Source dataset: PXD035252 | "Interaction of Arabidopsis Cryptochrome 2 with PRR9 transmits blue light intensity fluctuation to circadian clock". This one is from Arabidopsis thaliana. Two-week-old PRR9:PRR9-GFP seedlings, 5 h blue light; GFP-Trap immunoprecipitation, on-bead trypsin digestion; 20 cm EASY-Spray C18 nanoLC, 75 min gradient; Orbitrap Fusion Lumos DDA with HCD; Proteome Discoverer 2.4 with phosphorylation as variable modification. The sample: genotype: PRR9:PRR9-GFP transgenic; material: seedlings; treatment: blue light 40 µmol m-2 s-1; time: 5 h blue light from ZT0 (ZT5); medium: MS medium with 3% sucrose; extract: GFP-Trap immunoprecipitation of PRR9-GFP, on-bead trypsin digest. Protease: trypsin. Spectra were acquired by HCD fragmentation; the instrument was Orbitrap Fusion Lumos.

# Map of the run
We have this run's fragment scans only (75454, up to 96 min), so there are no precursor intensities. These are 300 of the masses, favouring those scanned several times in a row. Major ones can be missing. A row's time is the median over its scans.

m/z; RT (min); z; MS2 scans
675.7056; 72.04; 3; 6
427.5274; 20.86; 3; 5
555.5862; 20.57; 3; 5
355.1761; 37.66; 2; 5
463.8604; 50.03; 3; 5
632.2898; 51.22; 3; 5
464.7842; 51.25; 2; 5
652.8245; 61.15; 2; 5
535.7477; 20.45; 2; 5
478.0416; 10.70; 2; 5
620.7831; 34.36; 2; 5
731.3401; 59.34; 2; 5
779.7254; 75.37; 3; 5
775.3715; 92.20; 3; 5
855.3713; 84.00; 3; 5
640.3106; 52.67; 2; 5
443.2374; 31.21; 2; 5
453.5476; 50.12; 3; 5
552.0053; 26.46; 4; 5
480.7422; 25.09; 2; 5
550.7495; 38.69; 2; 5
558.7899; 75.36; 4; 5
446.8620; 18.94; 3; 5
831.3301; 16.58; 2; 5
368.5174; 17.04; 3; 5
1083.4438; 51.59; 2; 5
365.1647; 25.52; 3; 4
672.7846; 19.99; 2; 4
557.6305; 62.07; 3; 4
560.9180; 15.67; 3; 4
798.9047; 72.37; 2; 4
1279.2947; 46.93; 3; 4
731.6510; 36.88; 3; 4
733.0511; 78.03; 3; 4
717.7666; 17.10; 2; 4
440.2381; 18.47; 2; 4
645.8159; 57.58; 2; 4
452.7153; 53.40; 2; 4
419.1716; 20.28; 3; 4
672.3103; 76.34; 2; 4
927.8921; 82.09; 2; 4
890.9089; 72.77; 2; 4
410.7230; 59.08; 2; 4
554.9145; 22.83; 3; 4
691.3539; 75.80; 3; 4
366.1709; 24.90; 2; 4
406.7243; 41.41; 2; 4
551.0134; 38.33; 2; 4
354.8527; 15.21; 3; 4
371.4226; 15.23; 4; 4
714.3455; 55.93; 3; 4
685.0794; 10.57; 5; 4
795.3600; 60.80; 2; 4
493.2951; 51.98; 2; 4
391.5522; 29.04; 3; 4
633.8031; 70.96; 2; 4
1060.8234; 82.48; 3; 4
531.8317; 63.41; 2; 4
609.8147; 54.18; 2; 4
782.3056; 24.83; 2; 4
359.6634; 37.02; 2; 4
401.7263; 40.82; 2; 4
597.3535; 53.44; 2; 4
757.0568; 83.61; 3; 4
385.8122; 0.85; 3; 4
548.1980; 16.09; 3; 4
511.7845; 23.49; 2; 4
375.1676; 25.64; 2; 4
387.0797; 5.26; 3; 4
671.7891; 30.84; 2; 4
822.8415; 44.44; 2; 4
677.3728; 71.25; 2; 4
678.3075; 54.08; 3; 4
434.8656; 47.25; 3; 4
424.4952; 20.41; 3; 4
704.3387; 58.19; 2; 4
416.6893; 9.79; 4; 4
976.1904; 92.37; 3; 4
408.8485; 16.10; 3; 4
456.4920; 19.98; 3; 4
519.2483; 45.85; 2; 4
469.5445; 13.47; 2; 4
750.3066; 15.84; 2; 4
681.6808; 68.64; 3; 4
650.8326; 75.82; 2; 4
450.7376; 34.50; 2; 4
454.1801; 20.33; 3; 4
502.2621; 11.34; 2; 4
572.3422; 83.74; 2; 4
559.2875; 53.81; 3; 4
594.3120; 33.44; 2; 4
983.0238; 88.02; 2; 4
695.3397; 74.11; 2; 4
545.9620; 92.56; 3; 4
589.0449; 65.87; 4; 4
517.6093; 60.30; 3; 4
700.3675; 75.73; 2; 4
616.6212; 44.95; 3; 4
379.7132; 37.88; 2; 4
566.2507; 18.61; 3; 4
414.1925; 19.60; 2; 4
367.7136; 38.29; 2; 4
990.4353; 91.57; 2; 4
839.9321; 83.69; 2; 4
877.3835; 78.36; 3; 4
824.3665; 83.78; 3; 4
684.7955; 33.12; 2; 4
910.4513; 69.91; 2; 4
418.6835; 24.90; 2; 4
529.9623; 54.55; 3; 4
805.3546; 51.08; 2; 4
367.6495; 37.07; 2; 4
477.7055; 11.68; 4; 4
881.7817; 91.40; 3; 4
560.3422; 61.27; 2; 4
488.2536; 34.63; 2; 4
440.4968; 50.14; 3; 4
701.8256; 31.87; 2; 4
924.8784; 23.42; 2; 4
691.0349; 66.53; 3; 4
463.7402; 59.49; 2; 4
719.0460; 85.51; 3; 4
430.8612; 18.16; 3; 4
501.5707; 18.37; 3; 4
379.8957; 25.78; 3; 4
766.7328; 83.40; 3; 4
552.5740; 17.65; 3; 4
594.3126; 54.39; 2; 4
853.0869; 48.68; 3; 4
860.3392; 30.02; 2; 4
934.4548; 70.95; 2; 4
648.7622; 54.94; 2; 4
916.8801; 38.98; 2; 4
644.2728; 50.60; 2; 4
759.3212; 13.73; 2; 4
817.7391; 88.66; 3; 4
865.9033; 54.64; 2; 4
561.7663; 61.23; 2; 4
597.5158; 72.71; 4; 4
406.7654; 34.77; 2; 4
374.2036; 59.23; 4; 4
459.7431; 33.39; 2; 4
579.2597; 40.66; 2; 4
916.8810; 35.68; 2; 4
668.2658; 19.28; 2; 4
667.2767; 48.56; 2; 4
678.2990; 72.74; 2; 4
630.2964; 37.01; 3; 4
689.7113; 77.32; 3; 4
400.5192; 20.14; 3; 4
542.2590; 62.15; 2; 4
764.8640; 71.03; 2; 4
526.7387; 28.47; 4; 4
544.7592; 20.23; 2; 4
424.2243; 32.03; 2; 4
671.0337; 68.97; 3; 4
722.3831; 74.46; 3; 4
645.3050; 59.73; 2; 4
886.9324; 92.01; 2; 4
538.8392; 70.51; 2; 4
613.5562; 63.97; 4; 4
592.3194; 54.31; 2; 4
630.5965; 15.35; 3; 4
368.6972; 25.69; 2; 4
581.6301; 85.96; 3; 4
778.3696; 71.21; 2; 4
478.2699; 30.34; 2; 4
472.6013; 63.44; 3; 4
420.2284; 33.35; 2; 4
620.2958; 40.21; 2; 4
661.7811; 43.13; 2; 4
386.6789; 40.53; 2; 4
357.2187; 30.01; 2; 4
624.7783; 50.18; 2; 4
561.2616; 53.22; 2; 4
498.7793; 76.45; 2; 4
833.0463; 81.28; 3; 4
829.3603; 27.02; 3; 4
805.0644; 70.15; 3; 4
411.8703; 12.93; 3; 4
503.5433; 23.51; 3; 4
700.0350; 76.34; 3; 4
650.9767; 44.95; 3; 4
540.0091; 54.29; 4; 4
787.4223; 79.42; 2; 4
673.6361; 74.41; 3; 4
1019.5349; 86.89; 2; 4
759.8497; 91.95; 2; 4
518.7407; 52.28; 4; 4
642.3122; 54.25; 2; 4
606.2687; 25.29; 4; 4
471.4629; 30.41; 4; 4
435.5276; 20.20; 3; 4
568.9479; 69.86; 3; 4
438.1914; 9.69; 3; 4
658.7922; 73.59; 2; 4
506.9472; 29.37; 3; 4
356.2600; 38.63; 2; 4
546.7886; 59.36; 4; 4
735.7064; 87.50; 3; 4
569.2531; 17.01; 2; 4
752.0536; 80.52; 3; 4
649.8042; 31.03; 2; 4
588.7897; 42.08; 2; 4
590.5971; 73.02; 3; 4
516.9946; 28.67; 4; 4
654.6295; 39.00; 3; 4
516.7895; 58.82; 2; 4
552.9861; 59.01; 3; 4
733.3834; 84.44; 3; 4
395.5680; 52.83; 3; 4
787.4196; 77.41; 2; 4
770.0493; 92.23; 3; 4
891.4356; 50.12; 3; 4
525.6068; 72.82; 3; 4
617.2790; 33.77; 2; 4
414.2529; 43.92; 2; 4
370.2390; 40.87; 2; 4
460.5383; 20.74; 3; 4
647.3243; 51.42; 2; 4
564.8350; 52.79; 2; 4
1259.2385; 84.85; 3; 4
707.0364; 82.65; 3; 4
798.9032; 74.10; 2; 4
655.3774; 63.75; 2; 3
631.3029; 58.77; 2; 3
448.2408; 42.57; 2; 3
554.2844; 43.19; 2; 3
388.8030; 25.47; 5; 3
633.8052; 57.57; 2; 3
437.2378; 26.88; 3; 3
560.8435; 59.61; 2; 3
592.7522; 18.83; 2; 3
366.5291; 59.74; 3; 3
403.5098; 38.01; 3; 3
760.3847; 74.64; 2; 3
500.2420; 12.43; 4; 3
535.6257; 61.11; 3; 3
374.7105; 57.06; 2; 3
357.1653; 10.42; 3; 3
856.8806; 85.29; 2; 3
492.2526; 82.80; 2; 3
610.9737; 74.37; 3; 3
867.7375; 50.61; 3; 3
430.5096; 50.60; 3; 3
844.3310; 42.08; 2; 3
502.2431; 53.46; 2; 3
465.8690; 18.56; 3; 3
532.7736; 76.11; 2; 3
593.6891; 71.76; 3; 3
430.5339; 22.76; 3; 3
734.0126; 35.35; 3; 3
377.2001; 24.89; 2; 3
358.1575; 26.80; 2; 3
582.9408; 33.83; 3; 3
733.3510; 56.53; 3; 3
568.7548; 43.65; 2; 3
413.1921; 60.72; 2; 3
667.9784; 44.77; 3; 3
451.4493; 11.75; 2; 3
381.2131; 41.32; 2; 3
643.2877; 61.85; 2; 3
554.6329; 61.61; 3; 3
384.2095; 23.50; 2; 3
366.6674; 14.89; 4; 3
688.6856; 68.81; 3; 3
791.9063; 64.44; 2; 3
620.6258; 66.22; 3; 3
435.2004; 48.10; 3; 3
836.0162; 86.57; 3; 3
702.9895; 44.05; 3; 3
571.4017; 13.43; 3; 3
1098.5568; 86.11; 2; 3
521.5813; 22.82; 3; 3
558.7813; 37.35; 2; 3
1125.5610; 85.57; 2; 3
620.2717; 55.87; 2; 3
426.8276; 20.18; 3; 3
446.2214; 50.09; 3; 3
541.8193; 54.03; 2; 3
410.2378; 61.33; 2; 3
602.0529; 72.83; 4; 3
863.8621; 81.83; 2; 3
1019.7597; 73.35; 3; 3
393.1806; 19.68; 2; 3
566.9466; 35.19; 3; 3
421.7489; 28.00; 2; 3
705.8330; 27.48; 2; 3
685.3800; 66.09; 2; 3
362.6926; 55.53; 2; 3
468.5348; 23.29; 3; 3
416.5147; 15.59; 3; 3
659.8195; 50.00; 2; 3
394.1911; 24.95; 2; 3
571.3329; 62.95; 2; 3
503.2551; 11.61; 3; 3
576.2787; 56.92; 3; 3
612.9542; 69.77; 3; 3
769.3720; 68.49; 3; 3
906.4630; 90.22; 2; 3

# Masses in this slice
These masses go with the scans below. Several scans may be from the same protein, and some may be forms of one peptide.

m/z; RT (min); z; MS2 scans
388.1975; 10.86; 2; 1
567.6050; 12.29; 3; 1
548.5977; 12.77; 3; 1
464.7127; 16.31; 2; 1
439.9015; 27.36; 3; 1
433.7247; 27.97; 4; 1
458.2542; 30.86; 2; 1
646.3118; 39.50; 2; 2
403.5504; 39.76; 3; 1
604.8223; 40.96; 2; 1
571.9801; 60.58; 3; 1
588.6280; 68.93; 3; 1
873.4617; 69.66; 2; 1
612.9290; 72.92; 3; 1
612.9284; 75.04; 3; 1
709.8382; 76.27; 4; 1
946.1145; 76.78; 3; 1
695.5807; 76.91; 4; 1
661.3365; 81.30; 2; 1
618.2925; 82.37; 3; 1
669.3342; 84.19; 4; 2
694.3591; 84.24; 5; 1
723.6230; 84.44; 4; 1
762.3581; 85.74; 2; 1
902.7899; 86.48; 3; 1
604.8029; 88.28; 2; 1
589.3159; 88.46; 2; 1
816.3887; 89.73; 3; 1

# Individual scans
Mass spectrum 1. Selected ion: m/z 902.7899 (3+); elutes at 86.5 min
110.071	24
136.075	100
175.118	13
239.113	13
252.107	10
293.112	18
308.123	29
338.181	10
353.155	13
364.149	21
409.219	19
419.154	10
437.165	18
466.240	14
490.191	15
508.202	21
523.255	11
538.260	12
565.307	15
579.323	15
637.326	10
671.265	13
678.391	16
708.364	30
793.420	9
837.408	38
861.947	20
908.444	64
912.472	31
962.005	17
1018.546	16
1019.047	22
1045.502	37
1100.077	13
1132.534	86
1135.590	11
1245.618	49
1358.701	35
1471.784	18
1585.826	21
Labelled peaks: [(175.118, "y1"), (338.181, "y2"), (409.219, "y3"), (538.260, "y4"), (637.326, "y5"), (708.364, "y6"), (837.408, "y7"), (908.444, "y8"), (1045.502, "y9"), (523.255, "y9²⁺"), (1132.534, "y10"), (1245.618, "y11"), (1358.701, "y12"), (1471.784, "y13"), (1585.826, "y14"), (793.420, "y14²⁺"), (861.947, "y15²⁺"), (912.472, "y16²⁺"), (962.005, "y17²⁺"), (1018.546, "y18²⁺"), (1100.077, "y19²⁺"), (1135.590, "y20²⁺"), (308.123, "b3"), (437.165, "b4"), (508.202, "b5"), (671.265, "b6"), (419.154, "b4-H2O"), (490.191, "b5-H2O"), (239.113, "int. TH"), (252.107, "int. HN"), (293.112, "int. YE"), (353.155, "int. THN"), (364.149, "int. YEA"), (466.240, "int. THNL"), (110.071, "immonium H"), (136.075, "immonium Y"), (1019.047, "y18²⁺ M+1")]
Peptide: SGYEAYLVTHNLLISHAEAVEAYR, 99%
Source protein: Beta-glucosidase 23 (BGLU23, Q9SR37)

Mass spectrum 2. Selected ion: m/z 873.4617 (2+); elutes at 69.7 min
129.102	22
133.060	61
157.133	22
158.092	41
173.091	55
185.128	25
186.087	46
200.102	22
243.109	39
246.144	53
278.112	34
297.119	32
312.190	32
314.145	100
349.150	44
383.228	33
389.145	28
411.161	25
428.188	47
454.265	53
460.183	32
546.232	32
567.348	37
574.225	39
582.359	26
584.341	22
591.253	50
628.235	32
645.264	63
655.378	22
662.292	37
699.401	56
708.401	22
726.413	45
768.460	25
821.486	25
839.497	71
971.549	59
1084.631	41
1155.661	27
Labelled peaks: [(133.060, "y1"), (246.144, "y2"), (699.401, "y7"), (971.549, "y10"), (1084.631, "y11"), (1155.661, "y12"), (186.087, "b2"), (314.145, "b3"), (428.188, "b4"), (591.253, "b5"), (662.292, "b6"), (584.341, "y6-H2O"), (297.119, "b3-NH3"), (411.161, "b4-NH3"), (574.225, "b5-NH3"), (645.264, "b6-NH3"), (158.092, "a2"), (157.133, "int. AI-CO"), (173.091, "int. TA"), (185.128, "int. AI"), (200.102, "int. AQ"), (243.109, "int. QN"), (278.112, "int. NY"), (312.190, "int. PLT"), (349.150, "int. NYA"), (383.228, "int. PLTA"), (454.265, "int. PLTAA"), (567.348, "int. PLTAAL")]
Peptide: NAQNYAIGSKPLTAALN, 99%
Source protein: Beta-glucosidase 23 (BGLU23, Q9SR37)

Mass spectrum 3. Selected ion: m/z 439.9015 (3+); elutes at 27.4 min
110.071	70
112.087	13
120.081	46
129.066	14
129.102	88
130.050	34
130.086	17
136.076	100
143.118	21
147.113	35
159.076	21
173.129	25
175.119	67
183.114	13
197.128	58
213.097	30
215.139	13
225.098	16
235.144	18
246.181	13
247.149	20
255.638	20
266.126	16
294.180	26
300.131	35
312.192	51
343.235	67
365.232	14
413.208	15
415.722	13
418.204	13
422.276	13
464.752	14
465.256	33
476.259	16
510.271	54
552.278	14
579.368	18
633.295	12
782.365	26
Labelled peaks: [(213.097, "y2"), (300.131, "y3"), (413.208, "y4"), (510.271, "y5"), (255.638, "y5²⁺"), (365.232, "b3"), (247.149, "b4²⁺"), (476.259, "b4-NH3"), (110.071, "immonium H")]
Peptide: KVHQVTDPLSHG, 99%
Source protein: Thioredoxin-like protein HCF164, chloroplastic (HCF164, O23166)

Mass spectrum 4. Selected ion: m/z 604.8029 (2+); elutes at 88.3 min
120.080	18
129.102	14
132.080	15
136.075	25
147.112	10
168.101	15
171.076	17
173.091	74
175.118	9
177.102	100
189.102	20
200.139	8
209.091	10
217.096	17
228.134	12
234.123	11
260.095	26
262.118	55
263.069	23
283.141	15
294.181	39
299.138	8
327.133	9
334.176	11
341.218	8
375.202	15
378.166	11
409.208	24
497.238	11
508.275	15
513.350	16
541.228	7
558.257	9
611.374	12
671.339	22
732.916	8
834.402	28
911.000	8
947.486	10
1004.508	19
Labelled peaks: [(147.112, "y1"), (294.181, "y2"), (409.208, "y3"), (508.275, "y4"), (671.339, "y5"), (834.402, "y6"), (947.486, "y7"), (1004.508, "y8"), (262.118, "b2"), (375.202, "b3"), (129.102, "y1-H2O"), (177.102, "a1"), (234.123, "a2"), (299.138, "int. YY-CO"), (327.133, "int. YY"), (334.176, "int. GLY"), (378.166, "int. YVD"), (497.238, "int. GLYY"), (541.228, "int. YYVD"), (120.080, "immonium F"), (136.075, "immonium Y")]
Peptide: [Carbamidomethyl]-FGLYYVDFK, 85%
Source protein: Beta-glucosidase 23 (BGLU23, Q9SR37) (or a close relative)

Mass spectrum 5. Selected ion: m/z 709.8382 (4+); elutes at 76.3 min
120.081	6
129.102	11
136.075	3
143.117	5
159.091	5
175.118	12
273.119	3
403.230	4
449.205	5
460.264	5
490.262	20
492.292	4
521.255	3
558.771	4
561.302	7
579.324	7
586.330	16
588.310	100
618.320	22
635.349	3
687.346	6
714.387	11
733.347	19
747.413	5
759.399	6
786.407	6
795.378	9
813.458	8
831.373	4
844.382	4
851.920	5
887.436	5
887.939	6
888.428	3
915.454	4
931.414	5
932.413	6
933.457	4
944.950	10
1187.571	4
Labelled peaks: [(175.118, "y1"), (403.230, "y3"), (490.262, "y4"), (561.302, "y5"), (618.320, "y6"), (733.347, "y7"), (492.292, "b5"), (579.324, "b6"), (747.413, "b8"), (795.378, "b14²⁺"), (851.920, "b15²⁺"), (887.436, "b16²⁺"), (944.950, "b17²⁺"), (273.119, "y2-NH3"), (844.382, "y8-NH3"), (931.414, "y9-NH3"), (143.117, "a2"), (120.081, "immonium F"), (159.091, "immonium W"), (887.939, "b16²⁺ M+1"), (932.413, "y9-NH3 M+1")]
Peptide: IGIAHSPAWFEAH[Carbamidomethyl]DLADSQDGASIDR, 55% or IGIAHSPAWFE[Carbamidomethyl]AHDLADSQDGASIDR, 10% or IGIAHSPAWFEAHD[Carbamidomethyl]LADSQDGASIDR, 5%
Source protein: Beta-glucosidase 23 (BGLU23, Q9SR37), if the peptide is right

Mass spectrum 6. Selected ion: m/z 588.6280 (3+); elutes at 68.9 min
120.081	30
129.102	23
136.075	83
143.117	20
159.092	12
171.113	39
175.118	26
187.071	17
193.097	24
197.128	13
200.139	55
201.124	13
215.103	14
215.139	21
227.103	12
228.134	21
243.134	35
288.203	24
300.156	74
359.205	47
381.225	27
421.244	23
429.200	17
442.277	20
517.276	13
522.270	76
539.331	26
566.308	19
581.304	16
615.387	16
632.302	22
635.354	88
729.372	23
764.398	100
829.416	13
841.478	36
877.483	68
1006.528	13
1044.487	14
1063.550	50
Labelled peaks: [(175.118, "y1"), (517.276, "y4"), (632.302, "y5"), (201.124, "b2"), (581.304, "b6"), (120.081, "immonium F"), (136.075, "immonium Y")]
Peptide: LSAHTAIQFYDVQDR, 90%
Source protein: Transcription factor TCP10 (TCP10, O82277) (or a close relative)
Probably co-isolated: LGELEIYPSR (2+), giving b2 171.113, b3 300.156, y3 359.205, y4 522.270, y5 635.354, y6 764.398, y7 877.483, y8 1006.528, y9 1063.550

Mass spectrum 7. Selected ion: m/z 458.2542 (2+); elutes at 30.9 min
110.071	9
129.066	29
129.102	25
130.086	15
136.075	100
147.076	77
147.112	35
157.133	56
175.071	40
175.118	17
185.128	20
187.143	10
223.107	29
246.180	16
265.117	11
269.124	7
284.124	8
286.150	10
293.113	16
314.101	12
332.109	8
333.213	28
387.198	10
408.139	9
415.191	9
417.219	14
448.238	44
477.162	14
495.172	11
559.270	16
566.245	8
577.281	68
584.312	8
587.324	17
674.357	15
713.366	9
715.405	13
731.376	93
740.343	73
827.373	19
Labelled peaks: [(175.118, "y1"), (417.219, "y4"), (587.324, "y6"), (674.357, "y7"), (731.376, "y8"), (185.128, "b2"), (286.150, "y3-NH3"), (713.366, "y8-H2O"), (157.133, "a2")]
Peptide: ALGSGLNAGR, 99%
Source protein: Non-specific lipid-transfer protein 1 (LTP1, Q42589)

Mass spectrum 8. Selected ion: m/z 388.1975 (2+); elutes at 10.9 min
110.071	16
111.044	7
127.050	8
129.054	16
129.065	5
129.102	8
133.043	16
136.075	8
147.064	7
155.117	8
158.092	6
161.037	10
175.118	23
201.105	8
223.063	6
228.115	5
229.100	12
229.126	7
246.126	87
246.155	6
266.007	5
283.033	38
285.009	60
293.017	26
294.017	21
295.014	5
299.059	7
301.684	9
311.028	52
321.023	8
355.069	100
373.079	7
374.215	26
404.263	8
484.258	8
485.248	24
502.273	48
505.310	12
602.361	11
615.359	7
Labelled peaks: [(175.118, "y1"), (246.155, "y2"), (374.215, "y4"), (502.273, "y5"), (615.359, "y6"), (158.092, "y1-NH3"), (229.126, "y2-NH3"), (485.248, "y5-NH3"), (133.043, "a1"), (246.126, "a2")]
Peptide: C[Carbamidomethyl]IQGAAR, 99%
Source protein: Non-specific lipid-transfer protein 1 (LTP1, Q42589) (or a close relative)

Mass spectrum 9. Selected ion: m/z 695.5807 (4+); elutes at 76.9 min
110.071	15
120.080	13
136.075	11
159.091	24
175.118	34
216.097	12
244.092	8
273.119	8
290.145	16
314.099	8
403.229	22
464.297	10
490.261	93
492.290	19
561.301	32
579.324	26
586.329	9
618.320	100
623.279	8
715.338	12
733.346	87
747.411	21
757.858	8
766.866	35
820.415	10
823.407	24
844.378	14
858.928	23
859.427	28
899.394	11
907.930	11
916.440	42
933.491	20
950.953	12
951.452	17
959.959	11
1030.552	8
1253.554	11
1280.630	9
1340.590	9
Labelled peaks: [(175.118, "y1"), (290.145, "y2"), (403.229, "y3"), (490.261, "y4"), (561.301, "y5"), (618.320, "y6"), (733.346, "y7"), (492.290, "b5"), (579.324, "b6"), (747.411, "b8"), (933.491, "b9"), (1280.630, "b12"), (766.866, "b14²⁺"), (823.407, "b15²⁺"), (858.928, "b16²⁺"), (916.440, "b17²⁺"), (959.959, "b18²⁺"), (273.119, "y2-NH3"), (715.338, "y7-H2O"), (844.378, "y8-NH3"), (757.858, "b14-H2O²⁺"), (950.953, "b18-H2O²⁺"), (464.297, "a5"), (216.097, "int. SQ"), (244.092, "int. QD"), (110.071, "immonium H"), (120.080, "immonium F"), (159.091, "immonium W"), (859.427, "b16²⁺ M+1"), (951.452, "b18-H2O²⁺ M+1")]
Peptide: IGIAHSPAWFEAHDLADSQDGASIDR, 99%
Source protein: Beta-glucosidase 23 (BGLU23, Q9SR37)

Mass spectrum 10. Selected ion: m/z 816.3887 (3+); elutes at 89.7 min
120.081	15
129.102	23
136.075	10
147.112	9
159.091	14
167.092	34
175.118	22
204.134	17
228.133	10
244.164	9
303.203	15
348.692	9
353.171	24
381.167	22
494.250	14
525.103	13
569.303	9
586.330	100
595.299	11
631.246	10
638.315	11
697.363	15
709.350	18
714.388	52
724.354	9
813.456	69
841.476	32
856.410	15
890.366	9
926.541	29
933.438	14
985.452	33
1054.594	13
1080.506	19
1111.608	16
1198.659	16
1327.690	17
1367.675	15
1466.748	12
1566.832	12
Labelled peaks: [(147.112, "y1"), (204.134, "y2"), (303.203, "y3"), (638.315, "y6"), (709.350, "y7"), (933.438, "y9"), (1080.506, "y10"), (381.167, "b2"), (494.250, "b3"), (595.299, "b4"), (856.410, "b6"), (985.452, "b7"), (129.102, "y1-H2O"), (724.354, "b5-H2O"), (167.092, "a1"), (353.171, "a2"), (120.081, "immonium F"), (136.075, "immonium Y"), (159.091, "immonium W")]
Peptide: [Carbamidomethyl]-HWITFNEPWVFSHAGYDVGK, 50% or H[Carbamidomethyl]WITFNEPWVFSHAGYDVGK, 20%
Source protein: Beta-glucosidase 23 (BGLU23, Q9SR37), if the peptide is right

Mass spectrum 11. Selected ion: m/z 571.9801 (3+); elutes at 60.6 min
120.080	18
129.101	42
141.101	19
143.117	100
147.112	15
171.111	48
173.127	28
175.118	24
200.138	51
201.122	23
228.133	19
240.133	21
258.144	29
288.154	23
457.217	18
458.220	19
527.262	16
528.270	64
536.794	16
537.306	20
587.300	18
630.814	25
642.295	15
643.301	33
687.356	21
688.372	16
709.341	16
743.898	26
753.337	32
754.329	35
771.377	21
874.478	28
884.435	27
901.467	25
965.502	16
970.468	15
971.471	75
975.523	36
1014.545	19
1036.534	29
Labelled peaks: [(147.112, "y1"), (537.306, "y4"), (965.502, "y8"), (1036.534, "y9"), (587.300, "y10²⁺"), (630.814, "y11²⁺"), (687.356, "y12²⁺"), (743.898, "y13²⁺"), (228.133, "b2"), (129.101, "y1-H2O"), (200.138, "a2")]
Peptide: NLLISHAEAVEAYRK, 99%
Source protein: Beta-glucosidase 23 (BGLU23, Q9SR37)

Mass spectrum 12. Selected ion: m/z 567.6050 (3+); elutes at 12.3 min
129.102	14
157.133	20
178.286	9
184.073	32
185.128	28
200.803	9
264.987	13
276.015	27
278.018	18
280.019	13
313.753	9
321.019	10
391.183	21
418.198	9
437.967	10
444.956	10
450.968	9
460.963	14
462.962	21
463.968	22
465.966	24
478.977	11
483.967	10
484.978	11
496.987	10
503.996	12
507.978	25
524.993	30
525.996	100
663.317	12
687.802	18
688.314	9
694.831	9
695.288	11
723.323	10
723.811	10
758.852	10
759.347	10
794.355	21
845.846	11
Labelled peaks: [(391.183, "y3"), (687.802, "y11²⁺"), (723.323, "y12²⁺"), (758.852, "y13²⁺"), (794.355, "y14²⁺"), (185.128, "b2"), (157.133, "a2"), (759.347, "y13²⁺ M+1")]
Peptide: IAAAASDHH[Carbamidomethyl]EHIKDE, 15% or IAAAASDHHEH[Carbamidomethyl]IKDE, 10% or IAAAASDH[Carbamidomethyl]HEHIKDE, 10%
Source protein: Universal stress protein PHOS34 (PHOS34, Q8L4N1), if the peptide is right

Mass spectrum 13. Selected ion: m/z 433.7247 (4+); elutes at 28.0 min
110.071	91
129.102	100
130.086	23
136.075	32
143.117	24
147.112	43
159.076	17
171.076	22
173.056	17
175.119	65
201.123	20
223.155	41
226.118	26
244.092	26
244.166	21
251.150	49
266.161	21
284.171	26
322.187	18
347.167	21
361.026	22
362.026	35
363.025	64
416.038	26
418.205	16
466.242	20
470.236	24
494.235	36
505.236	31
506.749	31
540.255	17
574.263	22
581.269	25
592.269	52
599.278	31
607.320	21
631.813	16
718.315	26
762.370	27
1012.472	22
Labelled peaks: [(147.112, "y1"), (284.171, "y2"), (470.236, "y4"), (599.278, "y5"), (1012.472, "y10"), (506.749, "y10²⁺"), (631.813, "y12²⁺"), (607.320, "b6"), (129.102, "y1-H2O"), (130.086, "y1-NH3"), (266.161, "y2-H2O"), (581.269, "y5-H2O"), (143.117, "a2"), (244.092, "int. GDA"), (322.187, "int. ALH"), (110.071, "immonium H")]
Peptide: IGDALHIGGGNKEGEHK, 90%
Source protein: Dehydrin HIRD11 (HIRD11, Q9SLJ2)

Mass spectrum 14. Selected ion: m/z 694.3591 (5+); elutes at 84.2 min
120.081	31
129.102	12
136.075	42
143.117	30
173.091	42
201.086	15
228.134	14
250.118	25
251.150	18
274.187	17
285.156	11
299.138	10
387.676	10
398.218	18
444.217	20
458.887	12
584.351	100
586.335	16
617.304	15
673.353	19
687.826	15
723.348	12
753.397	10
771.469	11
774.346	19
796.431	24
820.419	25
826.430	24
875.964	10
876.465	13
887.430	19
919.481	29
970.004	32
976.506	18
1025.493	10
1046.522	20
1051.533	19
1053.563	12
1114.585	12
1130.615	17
Labelled peaks: [(584.351, "y5"), (796.431, "y7"), (1053.563, "y9"), (826.430, "y14²⁺"), (875.964, "y15²⁺"), (970.004, "y17²⁺"), (1051.533, "y18²⁺"), (673.353, "b6"), (820.419, "b7"), (919.481, "b8"), (976.506, "b9"), (143.117, "a1"), (228.134, "int. LN"), (251.150, "int. HL"), (285.156, "int. GLN"), (120.081, "immonium F"), (136.075, "immonium Y"), (876.465, "y15²⁺ M+1")]
Peptide: [Carbamidomethyl]-LKASTDFVGLNYYTSVFSNHLEKPDPSKPR, 35%
Source protein: Beta-glucosidase 23 (BGLU23, Q9SR37), if the peptide is right

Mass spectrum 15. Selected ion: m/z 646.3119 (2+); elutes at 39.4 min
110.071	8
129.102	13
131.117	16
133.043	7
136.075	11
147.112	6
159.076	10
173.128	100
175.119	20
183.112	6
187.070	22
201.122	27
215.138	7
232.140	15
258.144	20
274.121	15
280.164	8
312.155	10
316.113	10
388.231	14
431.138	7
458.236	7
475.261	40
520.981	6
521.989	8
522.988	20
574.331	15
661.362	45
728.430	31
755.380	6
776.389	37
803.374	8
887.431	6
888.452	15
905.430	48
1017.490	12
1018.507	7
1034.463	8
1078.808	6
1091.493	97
Labelled peaks: [(175.119, "y1"), (232.140, "y2"), (388.231, "y4"), (475.261, "y5"), (574.331, "y6"), (661.362, "y7"), (776.389, "y8"), (905.430, "y9"), (1034.463, "y10"), (1091.493, "y11"), (201.122, "b2"), (258.144, "b3"), (458.236, "y5-NH3"), (183.112, "b2-H2O"), (173.128, "a2"), (159.076, "int. GE-CO"), (187.070, "int. GE"), (316.113, "int. GEE"), (431.138, "int. GEED")]
Peptide: SLGEEDSVSGVGR, 99%
Source protein: BEL1-like homeodomain protein 1 (BLH1, Q9SJ56)

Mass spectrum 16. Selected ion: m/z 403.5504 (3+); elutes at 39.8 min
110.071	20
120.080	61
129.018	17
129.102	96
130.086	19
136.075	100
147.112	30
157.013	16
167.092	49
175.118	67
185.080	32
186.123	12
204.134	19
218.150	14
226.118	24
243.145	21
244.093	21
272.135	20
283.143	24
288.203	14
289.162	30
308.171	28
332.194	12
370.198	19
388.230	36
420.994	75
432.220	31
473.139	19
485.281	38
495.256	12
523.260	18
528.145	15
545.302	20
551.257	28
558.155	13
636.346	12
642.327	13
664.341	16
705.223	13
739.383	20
Labelled peaks: [(147.112, "y1"), (432.220, "y5"), (545.302, "y6"), (739.383, "y7"), (370.198, "y7²⁺"), (664.341, "b6"), (129.102, "y1-H2O"), (130.086, "y1-NH3"), (243.145, "y2-H2O"), (523.260, "b11-NH3²⁺"), (636.346, "a6"), (110.071, "immonium H")]
Peptide: IGDALH[Carbamidomethyl]IGGGNK, 40%
Source protein: Dehydrin HIRD11 (HIRD11, Q9SLJ2), if the peptide is right

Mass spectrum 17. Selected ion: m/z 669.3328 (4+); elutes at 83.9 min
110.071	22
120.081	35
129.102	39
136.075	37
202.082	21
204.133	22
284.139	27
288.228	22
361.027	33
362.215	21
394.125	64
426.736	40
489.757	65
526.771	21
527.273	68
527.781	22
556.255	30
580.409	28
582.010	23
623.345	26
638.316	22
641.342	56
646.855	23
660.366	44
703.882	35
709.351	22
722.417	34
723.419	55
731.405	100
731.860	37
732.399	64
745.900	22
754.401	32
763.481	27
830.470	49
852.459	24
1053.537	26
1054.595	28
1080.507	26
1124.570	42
Labelled peaks: none made
Peptide: no confident match

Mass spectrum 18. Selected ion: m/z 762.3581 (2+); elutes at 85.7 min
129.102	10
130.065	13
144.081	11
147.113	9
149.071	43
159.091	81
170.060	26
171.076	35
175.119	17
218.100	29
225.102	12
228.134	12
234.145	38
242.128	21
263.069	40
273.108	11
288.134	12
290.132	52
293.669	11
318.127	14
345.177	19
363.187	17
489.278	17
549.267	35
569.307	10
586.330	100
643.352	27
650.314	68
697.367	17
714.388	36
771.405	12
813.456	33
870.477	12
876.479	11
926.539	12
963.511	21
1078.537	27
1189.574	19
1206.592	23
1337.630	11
Labelled peaks: [(147.113, "y1"), (234.145, "y2"), (363.187, "y3"), (549.267, "y4"), (650.314, "y5"), (876.479, "y7"), (963.511, "y8"), (1078.537, "y9"), (1206.592, "y10"), (1337.630, "y11"), (318.127, "b2"), (129.102, "y1-H2O"), (345.177, "y3-H2O"), (1189.574, "y10-NH3"), (290.132, "a2"), (288.134, "int. TW"), (159.091, "immonium W")]
Peptide: WMQDSLITWESK, 90%
Source protein: Beta-glucosidase 23 (BGLU23, Q9SR37)

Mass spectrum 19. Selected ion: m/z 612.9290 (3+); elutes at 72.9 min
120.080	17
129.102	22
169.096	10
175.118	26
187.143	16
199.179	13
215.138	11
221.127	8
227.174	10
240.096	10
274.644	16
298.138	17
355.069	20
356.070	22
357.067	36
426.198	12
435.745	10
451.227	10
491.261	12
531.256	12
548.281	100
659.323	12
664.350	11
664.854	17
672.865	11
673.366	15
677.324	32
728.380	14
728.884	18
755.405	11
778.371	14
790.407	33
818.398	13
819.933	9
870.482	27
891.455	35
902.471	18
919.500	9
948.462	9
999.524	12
Labelled peaks: [(175.118, "y1"), (778.371, "y5"), (948.462, "y7"), (120.080, "immonium F")]
Peptide: C[Carbamidomethyl]NNDNGDVAVDFFH[Carbamidomethyl]R, 30%
Source protein: Beta-glucosidase 23 (BGLU23, Q9SR37), if the peptide is right

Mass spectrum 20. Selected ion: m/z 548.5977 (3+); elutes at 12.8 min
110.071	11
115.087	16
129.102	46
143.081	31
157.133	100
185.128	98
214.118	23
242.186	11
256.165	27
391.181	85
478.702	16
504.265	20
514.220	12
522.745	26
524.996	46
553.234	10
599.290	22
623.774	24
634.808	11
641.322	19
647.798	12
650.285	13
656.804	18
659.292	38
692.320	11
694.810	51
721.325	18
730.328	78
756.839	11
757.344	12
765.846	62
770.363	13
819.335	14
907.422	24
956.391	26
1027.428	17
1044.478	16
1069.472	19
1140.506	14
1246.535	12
Labelled peaks: [(391.181, "y3"), (504.265, "y4"), (641.322, "y5"), (770.363, "y6"), (907.422, "y7"), (1044.478, "y8"), (522.745, "y8²⁺"), (1246.535, "y10"), (623.774, "y10²⁺"), (659.292, "y11²⁺"), (694.810, "y12²⁺"), (730.328, "y13²⁺"), (765.846, "y14²⁺"), (185.128, "b2"), (256.165, "b3"), (1140.506, "b11"), (650.285, "y11-H2O²⁺"), (721.325, "y13-H2O²⁺"), (756.839, "y14-H2O²⁺"), (157.133, "a2"), (115.087, "int. AA-CO"), (143.081, "int. AA"), (214.118, "int. AAA"), (242.186, "int. IK"), (110.071, "immonium H"), (757.344, "y14-H2O²⁺ M+1")]
Peptide: IAAAASDHHEHIKDE, 99%
Source protein: Universal stress protein PHOS34 (PHOS34, Q8L4N1)

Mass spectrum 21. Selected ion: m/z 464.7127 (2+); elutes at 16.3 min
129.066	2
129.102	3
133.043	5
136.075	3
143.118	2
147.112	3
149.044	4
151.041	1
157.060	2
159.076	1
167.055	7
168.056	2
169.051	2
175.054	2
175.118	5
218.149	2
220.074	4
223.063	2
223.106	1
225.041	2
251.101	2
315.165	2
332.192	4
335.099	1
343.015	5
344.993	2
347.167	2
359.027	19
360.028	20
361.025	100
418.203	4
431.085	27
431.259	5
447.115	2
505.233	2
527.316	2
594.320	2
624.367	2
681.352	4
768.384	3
Labelled peaks: [(147.112, "y1"), (218.149, "y2"), (332.192, "y3"), (431.259, "y4"), (594.320, "y5"), (681.352, "y6"), (768.384, "y7"), (335.099, "b3"), (129.102, "y1-H2O"), (315.165, "y3-NH3"), (133.043, "a1"), (220.074, "a2"), (136.075, "immonium Y")]
Peptide: C[Carbamidomethyl]SSYVNAK, 99%
Source protein: Beta-glucosidase 23 (BGLU23, Q9SR37)

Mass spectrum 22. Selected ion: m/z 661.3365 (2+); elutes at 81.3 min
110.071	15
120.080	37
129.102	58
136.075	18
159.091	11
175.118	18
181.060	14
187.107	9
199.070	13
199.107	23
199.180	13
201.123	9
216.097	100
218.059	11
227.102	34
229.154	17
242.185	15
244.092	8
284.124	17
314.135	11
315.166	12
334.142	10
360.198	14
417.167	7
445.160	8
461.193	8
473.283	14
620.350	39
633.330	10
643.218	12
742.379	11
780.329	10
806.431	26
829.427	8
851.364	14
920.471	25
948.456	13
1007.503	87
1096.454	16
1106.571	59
Labelled peaks: [(175.118, "y1"), (360.198, "y3"), (473.283, "y4"), (620.350, "y5"), (806.431, "y6"), (920.471, "y7"), (1007.503, "y8"), (1106.571, "y9"), (216.097, "b2"), (315.166, "b3"), (199.070, "b2-NH3"), (187.107, "int. VS"), (120.080, "immonium F"), (159.091, "immonium W")]
Peptide: SQVSNWFINAR, 99%
Source protein: BEL1-like homeodomain protein 1 (BLH1, Q9SJ56) (or a close relative)

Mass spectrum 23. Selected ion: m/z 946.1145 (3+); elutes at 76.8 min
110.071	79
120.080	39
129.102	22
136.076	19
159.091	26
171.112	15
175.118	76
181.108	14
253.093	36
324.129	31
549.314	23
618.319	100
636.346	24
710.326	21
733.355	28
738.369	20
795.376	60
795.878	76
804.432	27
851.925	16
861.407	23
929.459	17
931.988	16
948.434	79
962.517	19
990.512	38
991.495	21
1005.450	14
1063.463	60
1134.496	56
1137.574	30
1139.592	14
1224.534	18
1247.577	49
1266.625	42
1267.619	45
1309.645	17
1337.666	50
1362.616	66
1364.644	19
Compared with scan 9, this peptide measures about 57.03 Da heavier. Recurring here: scan 9's y1, y6 and y7. Moved by the same mass: that scan's b5 to 549.314, b6 to 636.346, b8 to 804.432, b9 to 990.512, b12 to 1337.666.
Labelled peaks: [(175.118, "y1"), (618.319, "y6"), (733.355, "y7"), (861.407, "y8"), (948.434, "y9"), (1063.463, "y10"), (1134.496, "y11"), (1247.577, "y12"), (1362.616, "y13"), (171.112, "b2"), (549.314, "b5"), (636.346, "b6"), (804.432, "b8"), (990.512, "b9"), (1137.574, "b10"), (1266.625, "b11"), (1337.666, "b12"), (795.376, "b14²⁺"), (851.925, "b15²⁺"), (962.517, "a9"), (253.093, "int. HD"), (324.129, "int. AHD"), (110.071, "immonium H"), (120.080, "immonium F"), (159.091, "immonium W"), (795.878, "b14²⁺ M+1"), (1267.619, "b11 M+1")]
Peptide: IGIAH[Carbamidomethyl]SPAWFEAHDLADSQDGASIDR, 50% or [Carbamidomethyl]-IGIAHSPAWFEAHDLADSQDGASIDR, 15%
Source protein: Beta-glucosidase 23 (BGLU23, Q9SR37), if the peptide is right

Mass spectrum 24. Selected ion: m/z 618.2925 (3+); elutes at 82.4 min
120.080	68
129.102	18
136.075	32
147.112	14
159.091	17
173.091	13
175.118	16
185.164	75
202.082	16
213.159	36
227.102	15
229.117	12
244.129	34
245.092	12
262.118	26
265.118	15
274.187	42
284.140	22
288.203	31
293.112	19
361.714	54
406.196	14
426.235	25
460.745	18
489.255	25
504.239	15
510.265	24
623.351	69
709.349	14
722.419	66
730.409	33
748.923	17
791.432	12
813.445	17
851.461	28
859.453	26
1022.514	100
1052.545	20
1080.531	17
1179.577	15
Labelled peaks: [(147.112, "y1"), (709.349, "y7"), (1179.577, "y11"), (262.118, "b2"), (129.102, "y1-H2O"), (245.092, "b2-NH3"), (120.080, "immonium F"), (136.075, "immonium Y"), (159.091, "immonium W")]
Peptide: FNEPWVFSHAGYDVGK, 80%
Source protein: Beta-glucosidase 23 (BGLU23, Q9SR37), if the peptide is right

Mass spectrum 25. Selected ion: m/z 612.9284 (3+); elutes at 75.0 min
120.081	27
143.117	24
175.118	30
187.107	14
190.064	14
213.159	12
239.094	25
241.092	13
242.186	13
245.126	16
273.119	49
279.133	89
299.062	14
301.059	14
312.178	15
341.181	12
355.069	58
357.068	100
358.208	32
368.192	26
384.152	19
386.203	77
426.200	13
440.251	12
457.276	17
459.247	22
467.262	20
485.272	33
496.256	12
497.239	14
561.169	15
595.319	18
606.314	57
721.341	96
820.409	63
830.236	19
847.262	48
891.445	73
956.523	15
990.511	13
Labelled peaks: [(175.118, "y1"), (312.178, "y2"), (459.247, "y3"), (606.314, "y4"), (721.341, "y5"), (820.409, "y6"), (891.445, "y7"), (990.511, "y8"), (561.169, "b4"), (847.262, "b7"), (830.236, "b7-NH3"), (190.064, "a1"), (120.081, "immonium F")]
Peptide: [Carbamidomethyl]-C[Carbamidomethyl]NNDNGDVAVDFFHR, 70%
Source protein: Beta-glucosidase 23 (BGLU23, Q9SR37), if the peptide is right

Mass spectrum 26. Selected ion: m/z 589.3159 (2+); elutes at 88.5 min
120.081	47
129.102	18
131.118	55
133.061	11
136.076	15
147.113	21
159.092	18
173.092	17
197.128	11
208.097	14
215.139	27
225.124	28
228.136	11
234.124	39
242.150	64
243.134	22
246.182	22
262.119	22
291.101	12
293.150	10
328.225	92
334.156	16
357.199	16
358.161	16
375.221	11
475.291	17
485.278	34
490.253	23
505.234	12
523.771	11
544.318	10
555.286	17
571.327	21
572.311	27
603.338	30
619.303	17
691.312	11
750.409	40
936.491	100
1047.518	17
Labelled peaks: [(147.113, "y1"), (246.182, "y2"), (375.221, "y3"), (490.253, "y4"), (603.338, "y5"), (750.409, "y6"), (936.491, "y7"), (242.150, "b2"), (129.102, "y1-H2O"), (1047.518, "y8-NH3"), (523.771, "y8-H2O²⁺"), (225.124, "b2-NH3"), (334.156, "int. WF"), (358.161, "int. LDE"), (505.234, "int. FLDE"), (120.081, "immonium F"), (159.092, "immonium W")]
Peptide: LQWFLDEVK, 99%
Source protein: Diaminopimelate decarboxylase 2, chloroplastic (LYSA2, Q94A94)

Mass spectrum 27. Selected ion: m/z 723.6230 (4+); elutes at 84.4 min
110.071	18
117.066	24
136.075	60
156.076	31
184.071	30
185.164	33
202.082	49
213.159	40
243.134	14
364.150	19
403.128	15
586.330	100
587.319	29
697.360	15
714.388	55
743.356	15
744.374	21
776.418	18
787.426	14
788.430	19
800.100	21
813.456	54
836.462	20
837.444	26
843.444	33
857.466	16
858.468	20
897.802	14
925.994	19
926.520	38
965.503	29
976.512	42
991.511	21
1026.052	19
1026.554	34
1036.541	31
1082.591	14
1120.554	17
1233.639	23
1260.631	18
Labelled peaks: [(836.462, "y7"), (965.503, "y8"), (1036.541, "y9"), (1260.631, "y11"), (857.466, "y15²⁺"), (925.994, "y16²⁺"), (976.512, "y17²⁺"), (1026.052, "y18²⁺"), (1082.591, "y19²⁺"), (776.418, "y20³⁺"), (800.100, "y21³⁺"), (202.082, "b2"), (184.071, "b2-H2O"), (117.066, "a1"), (364.150, "int. YEA"), (110.071, "immonium H"), (136.075, "immonium Y"), (1026.554, "y18²⁺ M+1")]
Peptide: [Carbamidomethyl]-SGYEAYLVTHNLLISHAEAVEAYRK, 35%
Source protein: Beta-glucosidase 23 (BGLU23, Q9SR37), if the peptide is right

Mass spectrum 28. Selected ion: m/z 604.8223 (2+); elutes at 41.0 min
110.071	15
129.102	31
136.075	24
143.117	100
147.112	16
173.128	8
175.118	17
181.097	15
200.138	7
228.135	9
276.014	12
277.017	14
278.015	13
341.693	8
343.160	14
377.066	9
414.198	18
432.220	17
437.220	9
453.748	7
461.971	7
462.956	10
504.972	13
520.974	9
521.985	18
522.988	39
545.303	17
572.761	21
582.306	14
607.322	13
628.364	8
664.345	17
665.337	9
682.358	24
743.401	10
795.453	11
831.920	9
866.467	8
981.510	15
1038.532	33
Labelled peaks: [(147.112, "y1"), (432.220, "y5"), (545.303, "y6"), (682.358, "y7"), (795.453, "y8"), (981.510, "y10"), (1038.532, "y11"), (228.135, "b2"), (343.160, "b3"), (414.198, "b4"), (664.345, "b6"), (129.102, "y1-H2O"), (665.337, "y7-NH3"), (143.117, "a1"), (200.138, "a2"), (110.071, "immonium H")]
Peptide: [Carbamidomethyl]-IGDALHIGGGNK, 85%
Source protein: Dehydrin HIRD11 (HIRD11, Q9SLJ2)

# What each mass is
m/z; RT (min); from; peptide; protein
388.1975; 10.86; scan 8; C[Carbamidomethyl]IQGAAR; LTP1 (or a close relative)
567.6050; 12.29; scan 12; IAAAASDHH[Carbamidomethyl]EHIKDE (only a guess); PHOS34, if the peptide is right
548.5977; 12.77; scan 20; IAAAASDHHEHIKDE; PHOS34
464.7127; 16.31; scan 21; C[Carbamidomethyl]SSYVNAK; BGLU23
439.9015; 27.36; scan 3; KVHQVTDPLSHG; HCF164
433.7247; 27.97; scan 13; IGDALHIGGGNKEGEHK; HIRD11
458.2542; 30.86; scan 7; ALGSGLNAGR; LTP1
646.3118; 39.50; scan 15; SLGEEDSVSGVGR; BLH1
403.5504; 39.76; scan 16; IGDALH[Carbamidomethyl]IGGGNK (only a guess); HIRD11, if the peptide is right
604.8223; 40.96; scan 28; [Carbamidomethyl]-IGDALHIGGGNK; HIRD11
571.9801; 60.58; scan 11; NLLISHAEAVEAYRK; BGLU23
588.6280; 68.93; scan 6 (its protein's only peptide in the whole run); LSAHTAIQFYDVQDR; TCP10 (or a close relative) (rests on one peptide)
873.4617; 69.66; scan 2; NAQNYAIGSKPLTAALN; BGLU23
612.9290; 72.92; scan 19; C[Carbamidomethyl]NNDNGDVAVDFFH[Carbamidomethyl]R (only a guess); BGLU23, if the peptide is right
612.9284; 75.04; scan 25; [Carbamidomethyl]-C[Carbamidomethyl]NNDNGDVAVDFFHR (uncertain); BGLU23, if the peptide is right
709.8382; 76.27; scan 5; IGIAHSPAWFEAH[Carbamidomethyl]DLADSQDGASIDR (uncertain); BGLU23, if the peptide is right
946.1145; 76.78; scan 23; IGIAH[Carbamidomethyl]SPAWFEAHDLADSQDGASIDR (uncertain); BGLU23, if the peptide is right
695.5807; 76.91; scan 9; IGIAHSPAWFEAHDLADSQDGASIDR; BGLU23
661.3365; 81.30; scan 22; SQVSNWFINAR; BLH1 (or a close relative)
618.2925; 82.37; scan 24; FNEPWVFSHAGYDVGK (uncertain); BGLU23, if the peptide is right
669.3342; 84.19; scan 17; unknown; -
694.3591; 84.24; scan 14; [Carbamidomethyl]-LKASTDFVGLNYYTSVFSNHLEKPDPSKPR (only a guess); BGLU23, if the peptide is right
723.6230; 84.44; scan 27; [Carbamidomethyl]-SGYEAYLVTHNLLISHAEAVEAYRK (only a guess); BGLU23, if the peptide is right
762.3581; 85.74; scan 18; WMQDSLITWESK; BGLU23
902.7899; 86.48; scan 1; SGYEAYLVTHNLLISHAEAVEAYR; BGLU23
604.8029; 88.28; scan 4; [Carbamidomethyl]-FGLYYVDFK; BGLU23 (or a close relative)
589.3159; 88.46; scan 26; LQWFLDEVK; LYSA2
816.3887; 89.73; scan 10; [Carbamidomethyl]-HWITFNEPWVFSHAGYDVGK (uncertain); BGLU23, if the peptide is right

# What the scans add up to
- Scans 1, 2, 4, 9, 11, 18 and 21: 7 peptides of Beta-glucosidase 23 (BGLU23, Q9SR37). These scans cover residues 222-229, 235-259, 268-293, 364-392 and 484-492 of its 524 residues. 1 of the peptides could also come from a close relative. Scans 5, 10, 14, 19, 23, 24, 25 and 27 may belong here too.
- Scans 7 and 8: 2 peptides of Non-specific lipid-transfer protein 1 (LTP1, Q42589). These scans cover residues 76-92 of its 118 residues. 1 of the peptides could also come from a close relative.
- Scans 13 and 28: 2 peptides of Dehydrin HIRD11 (HIRD11, Q9SLJ2). These scans cover residues 8-24 of its 98 residues. Scan 16 may belong here too.
- Scans 15 and 22: 2 peptides of BEL1-like homeodomain protein 1 (BLH1, Q9SJ56). These scans cover residues 341-353 and 430-440 of its 680 residues. 1 of the peptides could also come from a close relative.